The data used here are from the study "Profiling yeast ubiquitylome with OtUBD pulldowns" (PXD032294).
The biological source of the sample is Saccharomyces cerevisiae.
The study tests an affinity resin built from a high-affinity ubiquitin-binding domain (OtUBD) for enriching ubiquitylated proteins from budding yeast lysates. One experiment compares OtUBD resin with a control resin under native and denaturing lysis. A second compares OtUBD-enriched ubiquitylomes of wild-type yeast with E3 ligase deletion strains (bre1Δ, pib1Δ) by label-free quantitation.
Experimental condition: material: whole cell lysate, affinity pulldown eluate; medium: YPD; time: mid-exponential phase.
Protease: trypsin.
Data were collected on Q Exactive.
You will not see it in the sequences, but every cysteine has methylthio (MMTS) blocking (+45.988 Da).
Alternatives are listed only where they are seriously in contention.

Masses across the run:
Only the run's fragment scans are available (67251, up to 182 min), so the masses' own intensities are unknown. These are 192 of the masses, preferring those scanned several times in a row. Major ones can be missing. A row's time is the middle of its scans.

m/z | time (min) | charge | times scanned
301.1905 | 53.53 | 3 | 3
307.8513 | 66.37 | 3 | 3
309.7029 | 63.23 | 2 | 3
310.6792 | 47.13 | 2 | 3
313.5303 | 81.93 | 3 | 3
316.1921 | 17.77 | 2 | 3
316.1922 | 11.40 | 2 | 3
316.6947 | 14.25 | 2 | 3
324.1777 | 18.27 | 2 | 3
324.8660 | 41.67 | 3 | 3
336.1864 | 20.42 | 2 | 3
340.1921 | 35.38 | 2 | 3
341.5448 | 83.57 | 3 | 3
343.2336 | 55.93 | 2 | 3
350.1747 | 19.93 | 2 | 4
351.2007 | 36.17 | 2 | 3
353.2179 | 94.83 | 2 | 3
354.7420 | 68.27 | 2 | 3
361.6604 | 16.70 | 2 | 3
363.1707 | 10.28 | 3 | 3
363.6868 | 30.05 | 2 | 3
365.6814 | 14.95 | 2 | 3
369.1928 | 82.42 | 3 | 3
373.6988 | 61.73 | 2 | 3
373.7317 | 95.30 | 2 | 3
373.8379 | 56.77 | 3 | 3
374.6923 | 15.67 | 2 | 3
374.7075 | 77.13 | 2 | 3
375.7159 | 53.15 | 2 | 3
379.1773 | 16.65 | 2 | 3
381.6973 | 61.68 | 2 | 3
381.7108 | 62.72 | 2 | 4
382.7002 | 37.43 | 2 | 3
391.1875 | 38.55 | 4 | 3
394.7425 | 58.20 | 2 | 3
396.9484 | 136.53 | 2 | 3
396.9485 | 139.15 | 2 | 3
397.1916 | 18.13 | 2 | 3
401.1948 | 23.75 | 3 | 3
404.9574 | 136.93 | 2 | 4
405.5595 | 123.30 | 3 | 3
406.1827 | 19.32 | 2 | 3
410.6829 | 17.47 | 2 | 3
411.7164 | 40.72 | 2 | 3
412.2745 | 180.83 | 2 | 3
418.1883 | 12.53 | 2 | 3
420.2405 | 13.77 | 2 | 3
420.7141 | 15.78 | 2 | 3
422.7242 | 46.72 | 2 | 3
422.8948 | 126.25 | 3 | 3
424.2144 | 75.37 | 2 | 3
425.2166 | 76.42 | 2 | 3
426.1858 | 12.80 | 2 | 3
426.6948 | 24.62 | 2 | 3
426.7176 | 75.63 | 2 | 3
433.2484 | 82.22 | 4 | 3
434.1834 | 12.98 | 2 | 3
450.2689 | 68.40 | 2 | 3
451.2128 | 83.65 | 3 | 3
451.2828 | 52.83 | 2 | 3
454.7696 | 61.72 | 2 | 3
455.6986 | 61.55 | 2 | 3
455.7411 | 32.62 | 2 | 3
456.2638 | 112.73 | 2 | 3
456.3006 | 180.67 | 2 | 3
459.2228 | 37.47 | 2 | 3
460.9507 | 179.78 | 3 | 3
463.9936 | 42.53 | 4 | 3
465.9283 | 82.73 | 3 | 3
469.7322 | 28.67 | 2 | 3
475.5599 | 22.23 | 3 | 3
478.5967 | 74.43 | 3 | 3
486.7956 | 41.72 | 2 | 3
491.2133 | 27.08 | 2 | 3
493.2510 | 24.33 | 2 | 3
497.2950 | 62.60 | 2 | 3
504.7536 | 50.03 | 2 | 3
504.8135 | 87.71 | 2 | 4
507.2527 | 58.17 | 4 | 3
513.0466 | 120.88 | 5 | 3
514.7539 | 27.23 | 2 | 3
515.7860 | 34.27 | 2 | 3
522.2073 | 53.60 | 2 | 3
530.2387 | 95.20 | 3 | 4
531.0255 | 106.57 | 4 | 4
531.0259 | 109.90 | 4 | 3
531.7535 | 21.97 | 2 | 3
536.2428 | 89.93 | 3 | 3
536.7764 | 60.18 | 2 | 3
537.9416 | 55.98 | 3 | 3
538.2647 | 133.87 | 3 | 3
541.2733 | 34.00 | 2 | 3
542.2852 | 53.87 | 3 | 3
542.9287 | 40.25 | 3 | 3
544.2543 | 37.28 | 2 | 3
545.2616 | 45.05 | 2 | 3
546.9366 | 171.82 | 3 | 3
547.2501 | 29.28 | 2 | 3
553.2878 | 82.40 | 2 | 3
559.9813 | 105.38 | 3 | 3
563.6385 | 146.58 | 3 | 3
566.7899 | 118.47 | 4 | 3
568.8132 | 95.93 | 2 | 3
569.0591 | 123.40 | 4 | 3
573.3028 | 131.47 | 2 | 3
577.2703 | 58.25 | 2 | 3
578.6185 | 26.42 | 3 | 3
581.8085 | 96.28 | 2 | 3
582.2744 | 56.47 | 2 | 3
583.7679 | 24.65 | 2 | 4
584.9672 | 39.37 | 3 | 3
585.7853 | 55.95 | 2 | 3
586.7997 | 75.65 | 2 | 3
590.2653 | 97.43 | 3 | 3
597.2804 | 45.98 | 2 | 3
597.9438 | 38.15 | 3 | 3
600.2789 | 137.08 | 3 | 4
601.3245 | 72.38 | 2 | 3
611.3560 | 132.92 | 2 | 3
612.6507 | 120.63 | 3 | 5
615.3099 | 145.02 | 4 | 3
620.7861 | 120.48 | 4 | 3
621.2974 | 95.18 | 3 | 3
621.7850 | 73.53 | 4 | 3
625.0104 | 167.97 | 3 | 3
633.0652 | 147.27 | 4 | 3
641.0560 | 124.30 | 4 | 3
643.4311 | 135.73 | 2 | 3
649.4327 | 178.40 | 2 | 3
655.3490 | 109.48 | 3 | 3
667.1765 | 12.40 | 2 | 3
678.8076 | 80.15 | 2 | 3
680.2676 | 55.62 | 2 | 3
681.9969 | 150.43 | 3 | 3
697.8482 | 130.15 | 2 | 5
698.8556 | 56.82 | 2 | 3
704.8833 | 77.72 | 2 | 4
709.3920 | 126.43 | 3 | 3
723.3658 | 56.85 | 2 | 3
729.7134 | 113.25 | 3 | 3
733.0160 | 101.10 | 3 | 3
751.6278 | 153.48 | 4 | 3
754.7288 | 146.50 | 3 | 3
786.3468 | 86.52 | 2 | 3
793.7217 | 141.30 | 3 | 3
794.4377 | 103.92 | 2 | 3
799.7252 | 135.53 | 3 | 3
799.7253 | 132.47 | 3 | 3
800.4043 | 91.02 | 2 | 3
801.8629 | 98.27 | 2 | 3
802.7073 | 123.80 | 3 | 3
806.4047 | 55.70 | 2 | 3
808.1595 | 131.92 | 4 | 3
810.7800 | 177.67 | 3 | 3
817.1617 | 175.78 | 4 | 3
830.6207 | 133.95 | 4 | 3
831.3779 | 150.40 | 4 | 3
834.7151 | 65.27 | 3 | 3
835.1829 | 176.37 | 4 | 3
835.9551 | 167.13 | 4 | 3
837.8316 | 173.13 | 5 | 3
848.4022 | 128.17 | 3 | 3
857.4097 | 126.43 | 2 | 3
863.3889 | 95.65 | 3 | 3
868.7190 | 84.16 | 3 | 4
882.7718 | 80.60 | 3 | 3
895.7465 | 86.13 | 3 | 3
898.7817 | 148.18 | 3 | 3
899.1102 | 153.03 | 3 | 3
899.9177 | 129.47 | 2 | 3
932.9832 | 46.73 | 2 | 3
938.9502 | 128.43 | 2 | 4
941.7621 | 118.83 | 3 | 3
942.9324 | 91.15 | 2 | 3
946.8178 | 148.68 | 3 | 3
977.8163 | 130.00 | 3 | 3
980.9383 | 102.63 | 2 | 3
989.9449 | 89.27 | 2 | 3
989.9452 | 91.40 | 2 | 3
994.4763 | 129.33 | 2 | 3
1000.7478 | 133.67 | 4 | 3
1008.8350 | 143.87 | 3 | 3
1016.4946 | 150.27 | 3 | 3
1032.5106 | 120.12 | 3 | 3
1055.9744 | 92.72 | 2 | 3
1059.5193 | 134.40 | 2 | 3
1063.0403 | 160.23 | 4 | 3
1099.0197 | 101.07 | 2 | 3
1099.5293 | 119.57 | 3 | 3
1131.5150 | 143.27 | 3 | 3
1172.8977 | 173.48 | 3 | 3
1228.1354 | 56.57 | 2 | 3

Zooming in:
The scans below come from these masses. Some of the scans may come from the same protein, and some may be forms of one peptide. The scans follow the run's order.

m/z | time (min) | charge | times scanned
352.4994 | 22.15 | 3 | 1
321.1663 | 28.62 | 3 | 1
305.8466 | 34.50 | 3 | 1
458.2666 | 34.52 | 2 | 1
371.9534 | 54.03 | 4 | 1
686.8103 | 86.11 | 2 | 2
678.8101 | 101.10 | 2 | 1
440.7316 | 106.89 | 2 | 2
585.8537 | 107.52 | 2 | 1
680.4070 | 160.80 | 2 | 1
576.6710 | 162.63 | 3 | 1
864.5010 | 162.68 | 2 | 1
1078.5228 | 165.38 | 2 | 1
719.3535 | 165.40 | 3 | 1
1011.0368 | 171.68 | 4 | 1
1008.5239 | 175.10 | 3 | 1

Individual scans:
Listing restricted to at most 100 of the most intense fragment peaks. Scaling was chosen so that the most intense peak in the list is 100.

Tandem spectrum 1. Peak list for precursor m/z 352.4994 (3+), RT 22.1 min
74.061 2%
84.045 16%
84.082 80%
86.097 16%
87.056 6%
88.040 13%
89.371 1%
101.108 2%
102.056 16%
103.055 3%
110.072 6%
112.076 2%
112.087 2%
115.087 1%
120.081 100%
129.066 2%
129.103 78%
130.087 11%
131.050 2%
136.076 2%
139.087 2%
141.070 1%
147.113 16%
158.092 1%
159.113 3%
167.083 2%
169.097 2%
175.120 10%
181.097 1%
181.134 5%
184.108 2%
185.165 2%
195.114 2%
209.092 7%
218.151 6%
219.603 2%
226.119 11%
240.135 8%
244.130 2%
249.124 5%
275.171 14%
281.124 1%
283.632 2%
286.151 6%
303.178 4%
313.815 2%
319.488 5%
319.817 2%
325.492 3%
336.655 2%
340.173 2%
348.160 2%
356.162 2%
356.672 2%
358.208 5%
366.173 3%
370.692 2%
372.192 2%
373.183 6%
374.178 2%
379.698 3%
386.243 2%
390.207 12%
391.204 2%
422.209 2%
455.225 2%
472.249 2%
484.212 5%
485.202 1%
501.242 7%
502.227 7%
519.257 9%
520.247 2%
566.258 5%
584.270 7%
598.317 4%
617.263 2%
ID: DKFENM(ox)GAK
Conf.: 0.99
Peak identities:
- 120.08: Imm-F
- 84.08: Imm-K-NH3
- 129.10: y1-H2O
- 102.06: Imm-E
- 147.11: y1
- 84.05: Imm-E-H2O
- 275.17: y3
- 88.04: a1
- 130.09: y1-NH3
- 226.12: b2-H2O
- 519.26: int KFEN
- 502.23: b4-H2O
- 218.15: y2
- 373.18: b3-H2O
- 87.06: Imm-N
- 358.21: y4-CH4SO
- 374.18: b3-NH3
- 244.13: b2
- 391.20: b3
- 520.25: b4
- 101.11: Imm-K
- 74.06: y1 2+
- 617.26: b5-NH3
- 422.21: y4

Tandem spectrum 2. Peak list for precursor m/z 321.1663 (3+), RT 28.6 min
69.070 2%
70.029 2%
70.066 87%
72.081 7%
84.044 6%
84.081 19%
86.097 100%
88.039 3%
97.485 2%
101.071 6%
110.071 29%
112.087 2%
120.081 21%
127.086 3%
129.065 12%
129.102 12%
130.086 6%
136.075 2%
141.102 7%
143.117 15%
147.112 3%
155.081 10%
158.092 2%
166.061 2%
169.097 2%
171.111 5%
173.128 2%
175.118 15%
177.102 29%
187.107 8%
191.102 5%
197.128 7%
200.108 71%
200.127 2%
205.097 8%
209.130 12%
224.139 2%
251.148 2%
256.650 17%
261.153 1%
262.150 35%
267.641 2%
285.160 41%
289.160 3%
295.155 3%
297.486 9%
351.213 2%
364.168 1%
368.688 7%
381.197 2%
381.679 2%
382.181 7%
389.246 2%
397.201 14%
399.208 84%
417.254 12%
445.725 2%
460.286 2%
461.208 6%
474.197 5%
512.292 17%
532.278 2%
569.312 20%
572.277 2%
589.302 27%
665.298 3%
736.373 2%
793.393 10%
ID: APGFGDNRK
Conf.: 0.98
Peak identities:
- 70.07: Imm-P
- 589.30: y5
- 120.08: Imm-F
- 84.08: Imm-K-NH3
- 397.20: y7 2+
- 209.13: y3 2+
- 129.10: y1-H2O
- 417.25: y3
- 793.39: y7
- 297.49: y8 3+
- 368.69: y6 2+
- 141.10: a2
- 130.09: y1-NH3
- 474.20: int PGFGD
- 295.16: y5 2+
- 147.11: y1
- 88.04: Imm-D
- 572.28: y5-NH3
- 169.10: b2
- 112.09: Imm-R-NH3
- 736.37: y6
- 532.28: y4
- 445.73: y8 2+

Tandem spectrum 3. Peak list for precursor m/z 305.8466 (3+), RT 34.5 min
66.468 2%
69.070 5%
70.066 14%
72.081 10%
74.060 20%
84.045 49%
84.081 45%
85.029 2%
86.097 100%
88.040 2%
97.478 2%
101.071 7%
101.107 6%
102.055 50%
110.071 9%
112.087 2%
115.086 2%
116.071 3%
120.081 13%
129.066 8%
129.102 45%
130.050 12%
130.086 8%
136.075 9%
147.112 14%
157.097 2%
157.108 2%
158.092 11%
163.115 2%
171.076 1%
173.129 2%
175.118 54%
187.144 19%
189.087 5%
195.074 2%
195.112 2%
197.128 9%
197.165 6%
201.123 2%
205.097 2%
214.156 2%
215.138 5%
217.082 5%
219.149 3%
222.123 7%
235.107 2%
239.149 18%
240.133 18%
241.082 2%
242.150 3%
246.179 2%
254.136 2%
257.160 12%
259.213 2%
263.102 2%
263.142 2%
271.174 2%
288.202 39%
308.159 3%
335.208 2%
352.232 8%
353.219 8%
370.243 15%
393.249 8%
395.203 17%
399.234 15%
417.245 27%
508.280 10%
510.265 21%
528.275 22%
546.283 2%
ID: KQLEEIR
Conf.: 0.99
Peak identities:
- 86.10: Imm-L/I
- 175.12: y1
- 102.06: Imm-E
- 84.05: Imm-E-H2O
- 84.08: Imm-K-NH3
- 288.20: y2
- 417.25: y3
- 528.28: y4-H2O
- 239.15: b2-H2O
- 240.13: b2-NH3
- 370.24: b3
- 399.23: y3-H2O
- 120.08: b2-H2O 2+
- 257.16: b2
- 158.09: y1-NH3
- 352.23: b3-H2O
- 353.22: b3-NH3
- 101.07: Imm-Q
- 101.11: a1
- 242.15: int QL
- 271.17: y2-NH3
- 112.09: Imm-R-NH3
- 157.11: y1-H2O
- 546.28: y4
- 214.16: int QL-CO

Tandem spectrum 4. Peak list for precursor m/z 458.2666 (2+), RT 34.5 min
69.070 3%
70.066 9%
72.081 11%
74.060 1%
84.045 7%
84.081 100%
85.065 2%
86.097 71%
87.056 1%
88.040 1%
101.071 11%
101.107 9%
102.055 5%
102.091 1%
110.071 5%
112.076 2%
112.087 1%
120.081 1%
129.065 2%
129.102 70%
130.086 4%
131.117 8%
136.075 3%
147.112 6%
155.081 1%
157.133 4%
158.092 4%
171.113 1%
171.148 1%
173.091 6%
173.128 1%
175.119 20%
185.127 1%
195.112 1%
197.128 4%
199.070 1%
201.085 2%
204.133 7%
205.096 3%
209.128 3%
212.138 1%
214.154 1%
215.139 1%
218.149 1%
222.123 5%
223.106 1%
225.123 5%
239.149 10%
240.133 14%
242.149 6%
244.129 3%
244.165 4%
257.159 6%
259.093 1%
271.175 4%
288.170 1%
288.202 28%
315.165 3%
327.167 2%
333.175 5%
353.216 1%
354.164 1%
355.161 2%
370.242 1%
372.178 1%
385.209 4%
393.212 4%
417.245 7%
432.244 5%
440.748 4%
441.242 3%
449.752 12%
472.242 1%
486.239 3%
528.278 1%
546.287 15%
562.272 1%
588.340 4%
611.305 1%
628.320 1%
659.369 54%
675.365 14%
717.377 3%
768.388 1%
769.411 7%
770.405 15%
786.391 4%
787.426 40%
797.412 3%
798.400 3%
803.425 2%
The same neutral mass as scan 3, in a different charge state and at about the same time. Shared peaks include scan 3's b2, b3, y1, y2, y3 and y4.
ID: KQLEEIR
Conf.: 0.99
Peak identities:
- 84.08: Imm-K-NH3
- 86.10: Imm-L/I
- 659.37: y5
- 787.43: y6
- 288.20: y2
- 175.12: y1
- 546.29: y4
- 770.41: y6-NH3
- 240.13: b2-NH3
- 449.75: prec-NH3 2+
- 101.07: Imm-Q
- 239.15: b2-H2O
- 101.11: a1
- 84.05: Imm-E-H2O
- 417.25: y3
- 769.41: y6-H2O
- 257.16: b2
- 242.15: int QL
- 102.06: Imm-E
- 385.21: y6-H2O 2+
- 271.18: y2-NH3
- 158.09: y1-NH3
- 611.31: b5-NH3
- 112.09: Imm-R-NH3
- 528.28: y4-H2O
- 370.24: b3
- 353.22: b3-NH3
- 372.18: int LEE
- 214.15: int QL-CO
- 259.09: int EE
- 354.16: int LEE-H2O

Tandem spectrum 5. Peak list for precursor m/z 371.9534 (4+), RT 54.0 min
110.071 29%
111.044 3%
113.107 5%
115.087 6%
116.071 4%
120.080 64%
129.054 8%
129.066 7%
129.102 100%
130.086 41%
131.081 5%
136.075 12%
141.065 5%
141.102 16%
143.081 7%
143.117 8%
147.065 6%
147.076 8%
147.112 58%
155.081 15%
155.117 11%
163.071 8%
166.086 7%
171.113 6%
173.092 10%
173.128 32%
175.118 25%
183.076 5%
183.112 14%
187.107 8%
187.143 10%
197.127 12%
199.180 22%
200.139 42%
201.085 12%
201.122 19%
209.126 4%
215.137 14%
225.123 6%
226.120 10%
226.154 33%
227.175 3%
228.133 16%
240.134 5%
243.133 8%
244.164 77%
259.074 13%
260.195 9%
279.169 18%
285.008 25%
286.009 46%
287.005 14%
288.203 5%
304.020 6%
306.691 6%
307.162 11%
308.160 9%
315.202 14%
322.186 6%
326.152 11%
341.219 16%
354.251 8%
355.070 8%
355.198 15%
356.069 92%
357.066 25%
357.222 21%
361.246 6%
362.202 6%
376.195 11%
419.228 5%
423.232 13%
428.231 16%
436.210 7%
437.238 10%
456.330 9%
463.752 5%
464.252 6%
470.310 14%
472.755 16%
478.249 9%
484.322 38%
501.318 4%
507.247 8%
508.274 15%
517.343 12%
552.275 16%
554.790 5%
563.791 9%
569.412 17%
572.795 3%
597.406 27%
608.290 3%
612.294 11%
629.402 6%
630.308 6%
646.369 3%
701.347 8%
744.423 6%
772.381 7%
ID: NLIEAAEDKKEPK
Conf.: 0.99
Peak identities:
- 129.10: y1-H2O
- 244.16: y2
- 147.11: y1
- 200.14: a2
- 130.09: y1-NH3
- 226.15: y2-H2O
- 341.22: b3
- 228.13: b2
- 428.23: y7-H2O 2+
- 472.76: y8 2+
- 508.27: y9 2+
- 355.20: y3-H2O
- 315.20: y5 2+
- 437.24: y7 2+
- 563.79: y10-H2O 2+
- 187.11: y3 2+
- 306.69: y5-NH3 2+
- 744.42: y6
- 629.40: y5
- 463.75: y8-H2O 2+
- 572.80: y10 2+

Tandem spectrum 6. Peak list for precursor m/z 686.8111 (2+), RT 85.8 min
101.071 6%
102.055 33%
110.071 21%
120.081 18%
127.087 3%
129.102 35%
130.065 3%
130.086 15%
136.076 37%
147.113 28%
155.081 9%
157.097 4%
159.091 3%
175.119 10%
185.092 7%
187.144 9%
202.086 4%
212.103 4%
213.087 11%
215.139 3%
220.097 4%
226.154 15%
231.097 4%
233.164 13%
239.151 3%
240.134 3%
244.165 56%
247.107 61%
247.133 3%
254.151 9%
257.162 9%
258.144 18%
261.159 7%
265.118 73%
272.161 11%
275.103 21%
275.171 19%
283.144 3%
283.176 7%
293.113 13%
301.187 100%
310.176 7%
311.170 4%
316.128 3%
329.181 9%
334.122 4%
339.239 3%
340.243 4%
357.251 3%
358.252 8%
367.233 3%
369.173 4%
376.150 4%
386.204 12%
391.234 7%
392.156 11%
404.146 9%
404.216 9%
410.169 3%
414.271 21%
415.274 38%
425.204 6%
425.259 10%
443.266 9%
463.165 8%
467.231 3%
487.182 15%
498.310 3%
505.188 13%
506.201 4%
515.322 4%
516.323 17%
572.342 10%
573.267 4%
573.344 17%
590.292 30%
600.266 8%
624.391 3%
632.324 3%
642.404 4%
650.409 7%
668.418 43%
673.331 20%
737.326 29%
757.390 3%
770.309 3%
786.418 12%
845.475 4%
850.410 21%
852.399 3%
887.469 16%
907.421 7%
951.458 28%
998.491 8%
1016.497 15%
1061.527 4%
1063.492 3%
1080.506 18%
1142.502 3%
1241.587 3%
ID: EYETLM(ox)WEQK
Conf.: 0.99
Peak identities:
- 265.12: a2
- 136.08: Imm-Y
- 129.10: y1-H2O
- 102.06: a1
- 590.29: y4
- 737.33: y5
- 951.46: y7
- 147.11: y1
- 850.41: y6
- 275.10: b2-H2O
- 673.33: y5-CH4SO
- 275.17: y2
- 1080.51: y8
- 258.14: y2-NH3
- 130.09: y1-NH3
- 1016.50: y8-CH4SO
- 505.19: b4-H2O
- 293.11: b2
- 386.20: y3-H2O
- 786.42: y6-CH4SO
- 257.16: y2-H2O
- 404.15: b3-H2O
- 404.22: y3
- 463.17: int M(ox)WE
- 101.07: Imm-Q
- 573.27: y4-NH3
- 467.23: y7-H2O 2+
- 159.09: Imm-W

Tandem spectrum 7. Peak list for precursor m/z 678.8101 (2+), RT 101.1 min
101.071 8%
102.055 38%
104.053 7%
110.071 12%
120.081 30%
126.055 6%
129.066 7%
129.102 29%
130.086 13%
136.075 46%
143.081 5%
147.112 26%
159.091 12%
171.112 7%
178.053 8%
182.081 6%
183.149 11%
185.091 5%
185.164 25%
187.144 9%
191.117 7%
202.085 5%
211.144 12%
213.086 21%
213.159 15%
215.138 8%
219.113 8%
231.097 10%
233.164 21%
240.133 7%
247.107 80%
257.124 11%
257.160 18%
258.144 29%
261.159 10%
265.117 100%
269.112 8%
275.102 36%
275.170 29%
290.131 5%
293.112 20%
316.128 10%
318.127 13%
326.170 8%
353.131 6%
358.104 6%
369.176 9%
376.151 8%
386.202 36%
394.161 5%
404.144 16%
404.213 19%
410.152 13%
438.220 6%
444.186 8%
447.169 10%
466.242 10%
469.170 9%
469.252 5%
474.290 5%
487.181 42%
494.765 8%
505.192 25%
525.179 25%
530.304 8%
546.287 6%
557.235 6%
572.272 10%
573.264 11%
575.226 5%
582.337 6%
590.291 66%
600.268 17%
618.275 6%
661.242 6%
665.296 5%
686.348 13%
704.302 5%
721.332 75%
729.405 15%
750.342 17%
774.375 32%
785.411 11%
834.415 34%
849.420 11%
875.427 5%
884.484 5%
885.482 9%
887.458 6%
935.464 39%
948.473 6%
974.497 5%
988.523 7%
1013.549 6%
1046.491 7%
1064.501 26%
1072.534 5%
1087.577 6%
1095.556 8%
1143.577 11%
Relative to scan 6, this peptide measures about 16.00 Da lighter. The peaks in common include that scan's b2, y1, y2, y3 and y4. Moved by the same mass: scan 6's y5 to 721.33, y6 to 834.42, y7 to 935.46, y8 to 1064.50.
ID: EYETLMWEQK
Conf.: 0.99
Peak identities:
- 265.12: a2
- 721.33: y5
- 590.29: y4
- 136.08: Imm-Y
- 935.46: y7
- 102.06: a1
- 275.10: b2-H2O
- 386.20: y3-H2O
- 834.42: y6
- 258.14: y2-NH3
- 275.17: y2
- 129.10: y1-H2O
- 147.11: y1
- 1064.50: y8
- 505.19: b4-H2O
- 213.09: int ET-H2O
- 293.11: b2
- 404.21: y3
- 257.16: y2-H2O
- 404.14: b3-H2O
- 318.13: int MW
- 130.09: y1-NH3
- 159.09: Imm-W
- 573.26: y4-NH3
- 316.13: int WE
- 231.10: int ET
- 447.17: int MWE
- 187.14: int TL-CO
- 215.14: int TL
- 101.07: Imm-Q
- 444.19: int WEQ
- 104.05: Imm-M
- 1046.49: y8-H2O
- 618.28: b5-H2O
- 704.30: y5-NH3
- 394.16: a3
- 290.13: int MW-CO
- 575.23: int MWEQ

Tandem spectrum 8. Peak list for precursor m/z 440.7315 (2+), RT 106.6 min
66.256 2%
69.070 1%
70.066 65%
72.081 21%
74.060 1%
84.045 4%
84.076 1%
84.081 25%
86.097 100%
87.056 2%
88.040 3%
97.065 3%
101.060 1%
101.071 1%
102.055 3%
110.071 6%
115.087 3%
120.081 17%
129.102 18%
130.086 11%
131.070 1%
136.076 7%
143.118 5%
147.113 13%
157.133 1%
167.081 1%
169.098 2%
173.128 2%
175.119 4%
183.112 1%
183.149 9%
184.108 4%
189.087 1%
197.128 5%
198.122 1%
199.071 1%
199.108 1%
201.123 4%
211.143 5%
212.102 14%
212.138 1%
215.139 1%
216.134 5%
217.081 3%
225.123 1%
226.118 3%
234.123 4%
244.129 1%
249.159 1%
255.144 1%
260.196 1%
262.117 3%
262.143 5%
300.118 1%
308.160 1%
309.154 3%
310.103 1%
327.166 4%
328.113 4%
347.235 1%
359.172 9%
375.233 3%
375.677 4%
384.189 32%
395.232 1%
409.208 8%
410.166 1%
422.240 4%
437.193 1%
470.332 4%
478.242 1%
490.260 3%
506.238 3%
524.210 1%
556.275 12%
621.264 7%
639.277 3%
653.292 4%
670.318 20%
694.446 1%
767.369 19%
ID: LPNFFDK
Conf.: 0.99
Peak identities:
- 86.10: Imm-L/I
- 70.07: Imm-P
- 384.19: y6 2+
- 84.08: Imm-K-NH3
- 670.32: y5
- 767.37: y6
- 129.10: y1-H2O
- 120.08: Imm-F
- 212.10: int PN
- 147.11: y1
- 556.28: y4
- 130.09: y1-NH3
- 359.17: int PNF
- 183.15: a2
- 409.21: y3
- 621.26: int PNFFD
- 211.14: b2
- 262.14: y2
- 375.68: y6-NH3 2+
- 184.11: int PN-CO
- 653.29: y5-NH3
- 234.12: int NF-CO
- 506.24: int PNFF
- 88.04: Imm-D
- 262.12: int NF
- 87.06: Imm-N
- 308.16: b3-NH3
- 244.13: y2-H2O
- 524.21: int NFFD

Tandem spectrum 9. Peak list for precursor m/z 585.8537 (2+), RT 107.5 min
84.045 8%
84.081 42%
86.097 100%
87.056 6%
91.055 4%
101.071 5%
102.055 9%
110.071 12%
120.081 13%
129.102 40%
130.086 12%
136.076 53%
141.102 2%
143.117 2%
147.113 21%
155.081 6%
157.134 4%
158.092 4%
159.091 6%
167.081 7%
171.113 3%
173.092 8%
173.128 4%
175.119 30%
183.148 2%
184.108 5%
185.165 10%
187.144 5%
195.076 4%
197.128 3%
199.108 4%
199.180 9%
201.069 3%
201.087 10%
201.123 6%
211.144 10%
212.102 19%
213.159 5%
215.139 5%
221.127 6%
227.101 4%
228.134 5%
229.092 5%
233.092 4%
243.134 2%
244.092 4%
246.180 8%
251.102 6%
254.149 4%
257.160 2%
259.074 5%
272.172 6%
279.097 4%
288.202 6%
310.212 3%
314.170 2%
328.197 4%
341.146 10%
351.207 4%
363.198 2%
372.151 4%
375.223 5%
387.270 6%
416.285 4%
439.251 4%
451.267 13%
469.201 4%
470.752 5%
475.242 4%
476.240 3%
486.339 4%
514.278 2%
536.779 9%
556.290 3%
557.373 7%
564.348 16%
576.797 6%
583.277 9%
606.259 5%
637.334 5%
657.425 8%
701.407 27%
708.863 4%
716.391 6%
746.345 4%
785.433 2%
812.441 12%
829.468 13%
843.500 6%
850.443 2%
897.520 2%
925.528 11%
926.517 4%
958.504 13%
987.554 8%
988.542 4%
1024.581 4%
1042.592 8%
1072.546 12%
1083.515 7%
ID: KGAAWGIAGLVK
Conf.: 0.99
Peak identities:
- 86.10: Imm-L/I
- 84.08: Imm-K-NH3
- 129.10: y1-H2O
- 147.11: y1
- 130.09: y1-NH3
- 812.44: b9
- 925.53: b10
- 657.43: y7
- 1042.59: y11
- 246.18: y2
- 843.50: y8
- 159.09: Imm-W
- 1024.58: b11
- 416.29: y4
- 328.20: b4
- 897.52: y9-NH3
- 514.28: b5
- 257.16: b3

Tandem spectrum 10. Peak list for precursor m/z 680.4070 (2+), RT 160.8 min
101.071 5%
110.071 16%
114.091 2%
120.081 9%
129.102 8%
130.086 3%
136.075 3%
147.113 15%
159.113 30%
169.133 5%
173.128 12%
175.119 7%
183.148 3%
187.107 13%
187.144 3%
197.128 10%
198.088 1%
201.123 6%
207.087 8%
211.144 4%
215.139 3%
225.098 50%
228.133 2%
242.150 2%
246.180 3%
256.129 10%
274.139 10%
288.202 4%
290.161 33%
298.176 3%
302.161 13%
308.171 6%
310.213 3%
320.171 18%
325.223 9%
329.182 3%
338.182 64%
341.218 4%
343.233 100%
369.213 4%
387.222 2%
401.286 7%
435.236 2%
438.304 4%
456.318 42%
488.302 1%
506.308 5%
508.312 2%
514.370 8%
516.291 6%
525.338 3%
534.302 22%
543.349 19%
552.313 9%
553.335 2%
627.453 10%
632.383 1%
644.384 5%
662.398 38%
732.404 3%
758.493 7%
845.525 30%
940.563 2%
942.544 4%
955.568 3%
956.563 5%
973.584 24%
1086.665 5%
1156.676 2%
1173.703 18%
ID: SVSLQSMIILLR
Conf.: 0.99
Peak identities:
- 845.53: y7
- 159.11: a2
- 973.58: y8
- 1173.70: y10
- 187.11: b2
- 627.45: y5
- 256.13: b3-H2O
- 274.14: b3
- 514.37: y4
- 758.49: y6
- 175.12: y1
- 401.29: y3
- 1086.67: y9
- 956.56: y8-NH3
- 101.07: Imm-Q
- 288.20: y2
- 369.21: b4-H2O
- 329.18: int SLQ
- 955.57: y8-H2O
- 1156.68: y10-NH3
- 387.22: b4

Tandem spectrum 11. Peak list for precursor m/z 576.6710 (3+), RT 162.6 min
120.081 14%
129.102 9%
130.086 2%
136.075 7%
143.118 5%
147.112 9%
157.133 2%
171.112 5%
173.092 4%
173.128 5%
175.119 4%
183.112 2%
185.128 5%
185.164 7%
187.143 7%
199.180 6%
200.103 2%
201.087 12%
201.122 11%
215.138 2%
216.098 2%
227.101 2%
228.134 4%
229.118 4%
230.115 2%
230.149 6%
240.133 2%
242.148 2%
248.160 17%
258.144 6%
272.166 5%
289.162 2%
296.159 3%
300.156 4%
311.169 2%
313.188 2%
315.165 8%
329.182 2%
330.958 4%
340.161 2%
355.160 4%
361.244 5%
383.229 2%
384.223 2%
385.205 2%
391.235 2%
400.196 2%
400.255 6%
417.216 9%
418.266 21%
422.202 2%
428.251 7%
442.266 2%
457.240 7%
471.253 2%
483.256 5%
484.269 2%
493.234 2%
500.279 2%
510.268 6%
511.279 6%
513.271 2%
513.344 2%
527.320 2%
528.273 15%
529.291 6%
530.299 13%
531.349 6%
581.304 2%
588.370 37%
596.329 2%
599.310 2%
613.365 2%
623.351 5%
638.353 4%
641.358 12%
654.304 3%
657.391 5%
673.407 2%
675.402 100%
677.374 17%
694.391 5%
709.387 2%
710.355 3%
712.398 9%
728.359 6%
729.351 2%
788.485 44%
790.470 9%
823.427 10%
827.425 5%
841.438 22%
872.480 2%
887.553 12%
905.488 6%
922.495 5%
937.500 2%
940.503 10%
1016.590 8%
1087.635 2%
ID: LGSAQALAEVISGLGLTK
Conf.: 0.99
Peak identities:
- 675.40: y7
- 788.49: y8
- 588.37: y6
- 841.44: b9
- 418.27: y4
- 248.16: y2
- 528.27: b6
- 887.55: y9
- 641.36: b7
- 201.09: int AE
- 201.12: y4-NH3 2+
- 823.43: b9-H2O
- 940.50: b10
- 147.11: y1
- 712.40: b8
- 129.10: y1-H2O
- 315.17: int SGLG
- 1016.59: y10
- 187.14: int LT-CO
- 457.24: b5
- 400.26: y4-H2O
- 258.14: b3
- 531.35: y5
- 230.15: a3
- 510.27: b6-H2O
- 623.35: b7-H2O
- 171.11: b2
- 657.39: y7-H2O
- 694.39: b8-H2O
- 922.50: b10-H2O
- 143.12: a2
- 361.24: y3
- 185.13: int AL
- 229.12: int EV
- 228.13: int GLG
- 173.09: int AE-CO
- 300.16: int AEV
- 329.18: b4
- 130.09: y1-NH3
- 240.13: b3-H2O
- 215.14: int LT
- 613.37: a7
- 500.28: a6
- 385.21: int ALAE
- 384.22: int AQAL
- 1087.64: y11
- 200.10: int AQ
- 313.19: int QAL
- 513.34: y5-H2O
- 311.17: b4-H2O
- 216.10: int GSA
- 157.13: int AL-CO

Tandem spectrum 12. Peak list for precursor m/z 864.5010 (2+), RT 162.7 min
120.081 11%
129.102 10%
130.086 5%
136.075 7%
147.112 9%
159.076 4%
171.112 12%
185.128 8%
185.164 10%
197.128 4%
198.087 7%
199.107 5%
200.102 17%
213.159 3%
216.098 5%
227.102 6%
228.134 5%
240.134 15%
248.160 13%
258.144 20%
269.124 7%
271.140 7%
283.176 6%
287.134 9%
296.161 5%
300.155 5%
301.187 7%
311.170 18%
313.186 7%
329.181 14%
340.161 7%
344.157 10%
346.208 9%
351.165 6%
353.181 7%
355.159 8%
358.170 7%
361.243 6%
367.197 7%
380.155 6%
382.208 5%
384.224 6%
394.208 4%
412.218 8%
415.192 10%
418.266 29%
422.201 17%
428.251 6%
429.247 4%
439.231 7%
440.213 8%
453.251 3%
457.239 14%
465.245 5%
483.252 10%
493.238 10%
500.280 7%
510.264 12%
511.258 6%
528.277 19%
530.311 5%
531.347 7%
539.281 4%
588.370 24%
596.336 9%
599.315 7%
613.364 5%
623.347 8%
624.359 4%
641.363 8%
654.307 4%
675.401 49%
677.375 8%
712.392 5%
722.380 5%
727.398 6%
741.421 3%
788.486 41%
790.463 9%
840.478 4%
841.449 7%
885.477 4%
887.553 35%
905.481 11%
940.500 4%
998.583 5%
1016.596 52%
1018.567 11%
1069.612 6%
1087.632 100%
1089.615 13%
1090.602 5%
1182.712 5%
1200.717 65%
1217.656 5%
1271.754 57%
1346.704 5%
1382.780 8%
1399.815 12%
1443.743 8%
Same neutral mass as scan 11, at another charge and at about the same time. Recurring here: that scan's y4, y5, y6, y7, y8, y9, y10 and y11.
ID: LGSAQALAEVISGLGLTK
Conf.: 0.99
Peak identities:
- 1087.63: y11
- 1200.72: y12
- 1271.75: y13
- 1016.60: y10
- 675.40: y7
- 788.49: y8
- 887.55: y9
- 418.27: y4
- 588.37: y6
- 258.14: b3
- 528.28: b6
- 311.17: b4-H2O
- 200.10: int AQ
- 240.13: b3-H2O
- 457.24: b5
- 329.18: b4
- 248.16: y2
- 510.26: b6-H2O
- 1399.82: y14
- 171.11: b2
- 344.16: int GSAQ
- 185.16: int VI-CO
- 129.10: y1-H2O
- 287.13: int SAQ
- 147.11: y1
- 440.21: b5-NH3
- 185.13: int AL
- 641.36: b7
- 1382.78: y14-NH3
- 623.35: b7-H2O
- 313.19: int QAL
- 269.12: int SAQ-H2O
- 271.14: int AQA
- 358.17: int SAQA
- 500.28: a6
- 198.09: int GSA-H2O
- 439.23: b5-H2O
- 531.35: y5
- 301.19: a4
- 361.24: y3
- 384.22: int AQAL
- 712.39: b8
- 300.16: int AEV
- 216.10: int GSA
- 613.36: a7
- 228.13: int GLG
- 130.09: y1-NH3
- 1182.71: y12-H2O
- 998.58: y10-H2O
- 159.08: int SA
- 940.50: b10
- 429.25: a5
- 213.16: int VI

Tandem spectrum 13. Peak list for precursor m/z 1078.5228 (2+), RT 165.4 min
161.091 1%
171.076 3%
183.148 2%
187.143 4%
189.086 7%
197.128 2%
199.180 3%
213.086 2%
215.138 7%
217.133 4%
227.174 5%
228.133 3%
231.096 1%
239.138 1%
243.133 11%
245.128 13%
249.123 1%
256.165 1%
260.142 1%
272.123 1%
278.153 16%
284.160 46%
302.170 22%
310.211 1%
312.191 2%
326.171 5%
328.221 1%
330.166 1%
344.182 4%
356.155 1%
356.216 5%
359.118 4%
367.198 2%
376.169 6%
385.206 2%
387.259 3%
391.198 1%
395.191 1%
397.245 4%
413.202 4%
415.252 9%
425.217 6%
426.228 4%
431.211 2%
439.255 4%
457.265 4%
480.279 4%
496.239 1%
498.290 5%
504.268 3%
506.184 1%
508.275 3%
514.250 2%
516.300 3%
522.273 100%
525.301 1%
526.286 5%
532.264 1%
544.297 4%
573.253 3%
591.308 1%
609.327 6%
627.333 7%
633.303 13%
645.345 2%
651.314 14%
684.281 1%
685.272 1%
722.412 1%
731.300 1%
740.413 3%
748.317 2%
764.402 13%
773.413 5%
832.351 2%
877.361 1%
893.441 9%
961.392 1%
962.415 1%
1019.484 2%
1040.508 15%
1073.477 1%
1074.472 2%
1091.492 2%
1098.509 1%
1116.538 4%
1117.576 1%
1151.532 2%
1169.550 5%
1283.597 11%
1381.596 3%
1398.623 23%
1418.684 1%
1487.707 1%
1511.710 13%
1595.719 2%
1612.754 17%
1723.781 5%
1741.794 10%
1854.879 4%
ID: STILETLDNEFELEPFMK
Conf.: 0.99
Peak identities:
- 522.27: y4
- 284.16: b3-H2O
- 1398.62: y11
- 302.17: b3
- 1612.75: y13
- 278.15: y2
- 1040.51: y8
- 651.31: y5
- 1511.71: y12
- 764.40: y6
- 633.30: y5-H2O
- 245.13: int PF
- 243.13: int LE
- 1283.60: y10
- 1741.79: y14
- 893.44: y7
- 415.25: b4
- 215.14: int TI
- 189.09: b2
- 627.33: b6-H2O
- 376.17: int PFM
- 425.22: y3
- 1169.55: y9
- 326.17: int LET-H2O
- 227.17: int IL
- 526.29: b5-H2O
- 1723.78: y14-H2O
- 356.22: int ILE
- 1854.88: y15
- 457.27: int TILE
- 544.30: b5
- 187.14: int TI-CO
- 217.13: int PF-CO
- 344.18: int LET
- 397.25: b4-H2O
- 1116.54: b10
- 359.12: int DNE
- 387.26: a4
- 199.18: int IL-CO
- 171.08: b2-H2O
- 516.30: a5
- 1381.60: y11-NH3
- 740.41: b7-H2O
- 197.13: int TI-H2O
- 1151.53: y9-H2O
- 645.35: b6
- 1595.72: y13-NH3
- 213.09: int ET-H2O
- 231.10: int ET
- 310.21: int TIL-H2O
- 161.09: a2
- 260.14: y2-H2O
- 328.22: int TIL
- 330.17: int TLD
- 506.18: int DNEF

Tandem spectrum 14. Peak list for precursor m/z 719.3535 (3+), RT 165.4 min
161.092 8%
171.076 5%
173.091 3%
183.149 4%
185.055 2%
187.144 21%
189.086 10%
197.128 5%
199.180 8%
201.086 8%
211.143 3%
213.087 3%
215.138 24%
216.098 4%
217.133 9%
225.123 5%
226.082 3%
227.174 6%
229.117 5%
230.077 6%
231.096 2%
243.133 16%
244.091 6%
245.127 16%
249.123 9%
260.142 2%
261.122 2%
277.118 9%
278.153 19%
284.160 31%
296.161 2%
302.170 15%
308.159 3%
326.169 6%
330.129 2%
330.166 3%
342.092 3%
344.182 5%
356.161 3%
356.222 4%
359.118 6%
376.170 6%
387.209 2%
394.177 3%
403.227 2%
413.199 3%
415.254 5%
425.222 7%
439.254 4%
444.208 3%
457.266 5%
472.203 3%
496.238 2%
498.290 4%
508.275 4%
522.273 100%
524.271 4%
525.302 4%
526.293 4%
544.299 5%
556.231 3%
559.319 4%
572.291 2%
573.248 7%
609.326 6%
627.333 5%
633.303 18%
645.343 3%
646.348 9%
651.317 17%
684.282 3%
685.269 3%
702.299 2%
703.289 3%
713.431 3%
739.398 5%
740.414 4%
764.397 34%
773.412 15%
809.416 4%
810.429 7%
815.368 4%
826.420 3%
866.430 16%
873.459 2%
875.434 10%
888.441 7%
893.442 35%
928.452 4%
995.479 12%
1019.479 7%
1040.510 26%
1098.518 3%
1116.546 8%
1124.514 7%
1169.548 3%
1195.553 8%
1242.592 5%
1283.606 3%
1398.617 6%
Same neutral mass as scan 13, in a different charge state and at about the same time. The peaks in common include that scan's y4, y5, y6, y7, y8, y9, y10 and y11.
ID: STILETLDNEFELEPFMK
Conf.: 0.99
Peak identities:
- 522.27: y4
- 893.44: y7
- 764.40: y6
- 284.16: b3-H2O
- 1040.51: y8
- 215.14: int TI
- 187.14: int TI-CO
- 278.15: y2
- 633.30: y5-H2O
- 651.32: y5
- 243.13: int LE
- 245.13: int PF
- 302.17: b3
- 875.43: y7-H2O
- 189.09: b2
- 217.13: int PF-CO
- 277.12: int EF
- 249.12: int EF-CO
- 1116.55: b10
- 199.18: int IL-CO
- 161.09: a2
- 425.22: y3
- 227.17: int IL
- 230.08: int DN
- 244.09: int NE
- 326.17: int LET-H2O
- 1398.62: y11
- 359.12: int DNE
- 376.17: int PFM
- 197.13: int TI-H2O
- 415.25: b4
- 544.30: b5
- 627.33: b6-H2O
- 171.08: b2-H2O
- 344.18: int LET
- 457.27: int TILE
- 225.12: int LE-H2O
- 229.12: int LD
- 740.41: b7-H2O
- 216.10: int NE-CO
- 645.34: b6
- 444.21: int TLDN
- 226.08: int NE-H2O
- 1098.52: b10-H2O
- 1169.55: y9
- 330.17: int TLD
- 472.20: int LDNE
- 213.09: int ET-H2O
- 1283.61: y10
- 231.10: int ET
- 260.14: y2-H2O
- 873.46: b8
- 261.12: y2-NH3

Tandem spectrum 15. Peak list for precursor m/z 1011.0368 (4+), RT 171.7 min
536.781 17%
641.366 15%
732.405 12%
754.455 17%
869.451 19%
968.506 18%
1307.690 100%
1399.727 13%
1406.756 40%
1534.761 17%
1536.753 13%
ID: RGSVQLLGNM(ox)AYLDPTQLSASLSTIVPEIVGVLNDSHK as its M+2 isotope
Conf.: 0.60
Peak identities:
- 1307.69: y12
- 1406.76: y13
- 869.45: y8
- 968.51: y9
- 754.46: b7
- 1534.76: b14
- 536.78: b10 2+
- 641.37: b6

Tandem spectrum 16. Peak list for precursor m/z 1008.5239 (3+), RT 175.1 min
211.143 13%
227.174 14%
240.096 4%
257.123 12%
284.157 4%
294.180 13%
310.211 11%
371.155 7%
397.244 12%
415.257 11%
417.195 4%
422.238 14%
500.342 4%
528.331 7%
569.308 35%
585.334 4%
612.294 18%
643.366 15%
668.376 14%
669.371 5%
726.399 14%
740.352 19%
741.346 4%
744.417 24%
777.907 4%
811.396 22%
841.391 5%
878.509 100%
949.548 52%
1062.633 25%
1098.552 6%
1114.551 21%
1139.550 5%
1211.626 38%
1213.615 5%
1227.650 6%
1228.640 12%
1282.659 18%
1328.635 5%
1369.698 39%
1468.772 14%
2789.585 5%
ID: LLSTLDTPSADIQQAVSACIAPLVFQFK as its M+1 isotope
Conf.: 0.95
Peak identities:
- 878.51: y7
- 949.55: y8
- 1369.70: y12
- 1211.63: y10
- 569.31: y4
- 1062.63: y9
- 744.42: b7
- 1114.55: b11
- 1282.66: y11
- 612.29: int PSADIQ
- 643.37: b6
- 726.40: b7-H2O
- 422.24: y3
- 227.17: b2
- 668.38: y5
- 1468.77: y13
- 211.14: int PL
- 294.18: y2
- 257.12: int QQ
- 397.24: b4-H2O
- 310.21: int PLV
- 415.26: b4
- 528.33: b5
- 371.16: int PSAD
- 1227.65: b12
- 585.33: int PLVFQ
- 417.20: int STLD
- 500.34: a5

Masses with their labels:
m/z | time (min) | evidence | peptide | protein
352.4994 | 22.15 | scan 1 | DKFENM(ox)GAK | HSP60
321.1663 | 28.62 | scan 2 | APGFGDNRK | HSP60
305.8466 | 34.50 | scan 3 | KQLEEIR | RPT2
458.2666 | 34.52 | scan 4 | KQLEEIR | RPT2
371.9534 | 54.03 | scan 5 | NLIEAAEDKKEPK | GCN1
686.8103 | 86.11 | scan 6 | EYETLM(ox)WEQK | GCN1
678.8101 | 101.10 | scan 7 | EYETLMWEQK | GCN1
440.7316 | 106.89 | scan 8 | LPNFFDK | GCN1
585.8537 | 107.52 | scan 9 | KGAAWGIAGLVK | GCN1
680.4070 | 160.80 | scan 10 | SVSLQSMIILLR | GCN1
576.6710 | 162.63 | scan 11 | LGSAQALAEVISGLGLTK | GCN1
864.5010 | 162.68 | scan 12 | LGSAQALAEVISGLGLTK | GCN1
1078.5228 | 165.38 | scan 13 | STILETLDNEFELEPFMK | GCN1
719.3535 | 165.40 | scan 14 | STILETLDNEFELEPFMK | GCN1
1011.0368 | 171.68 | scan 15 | RGSVQLLGNM(ox)AYLDPTQLSASLSTIVPEIVGVLNDSHK as its M+2 isotope (uncertain) | GCN1, if the peptide is right
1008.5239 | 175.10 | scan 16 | LLSTLDTPSADIQQAVSACIAPLVFQFK as its M+1 isotope | GCN1

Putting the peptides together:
- Scans 1 and 2: 2 peptides of Heat shock protein 60, mitochondrial (HSP60, P19882). These scans cover residues 85-93 and 299-307 of its 572 residues.
- Scans 5, 6, 7, 8, 9, 10, 11, 12, 13, 14 and 16: 8 peptides of eIF-2-alpha kinase activator GCN1 (GCN1, P33892). These scans cover residues 351-362, 766-775, 1052-1069, 1293-1320, 1345-1356, 1371-1383, 1664-1681 and 2125-2131 of its 2672 residues. Scan 15 may belong here too.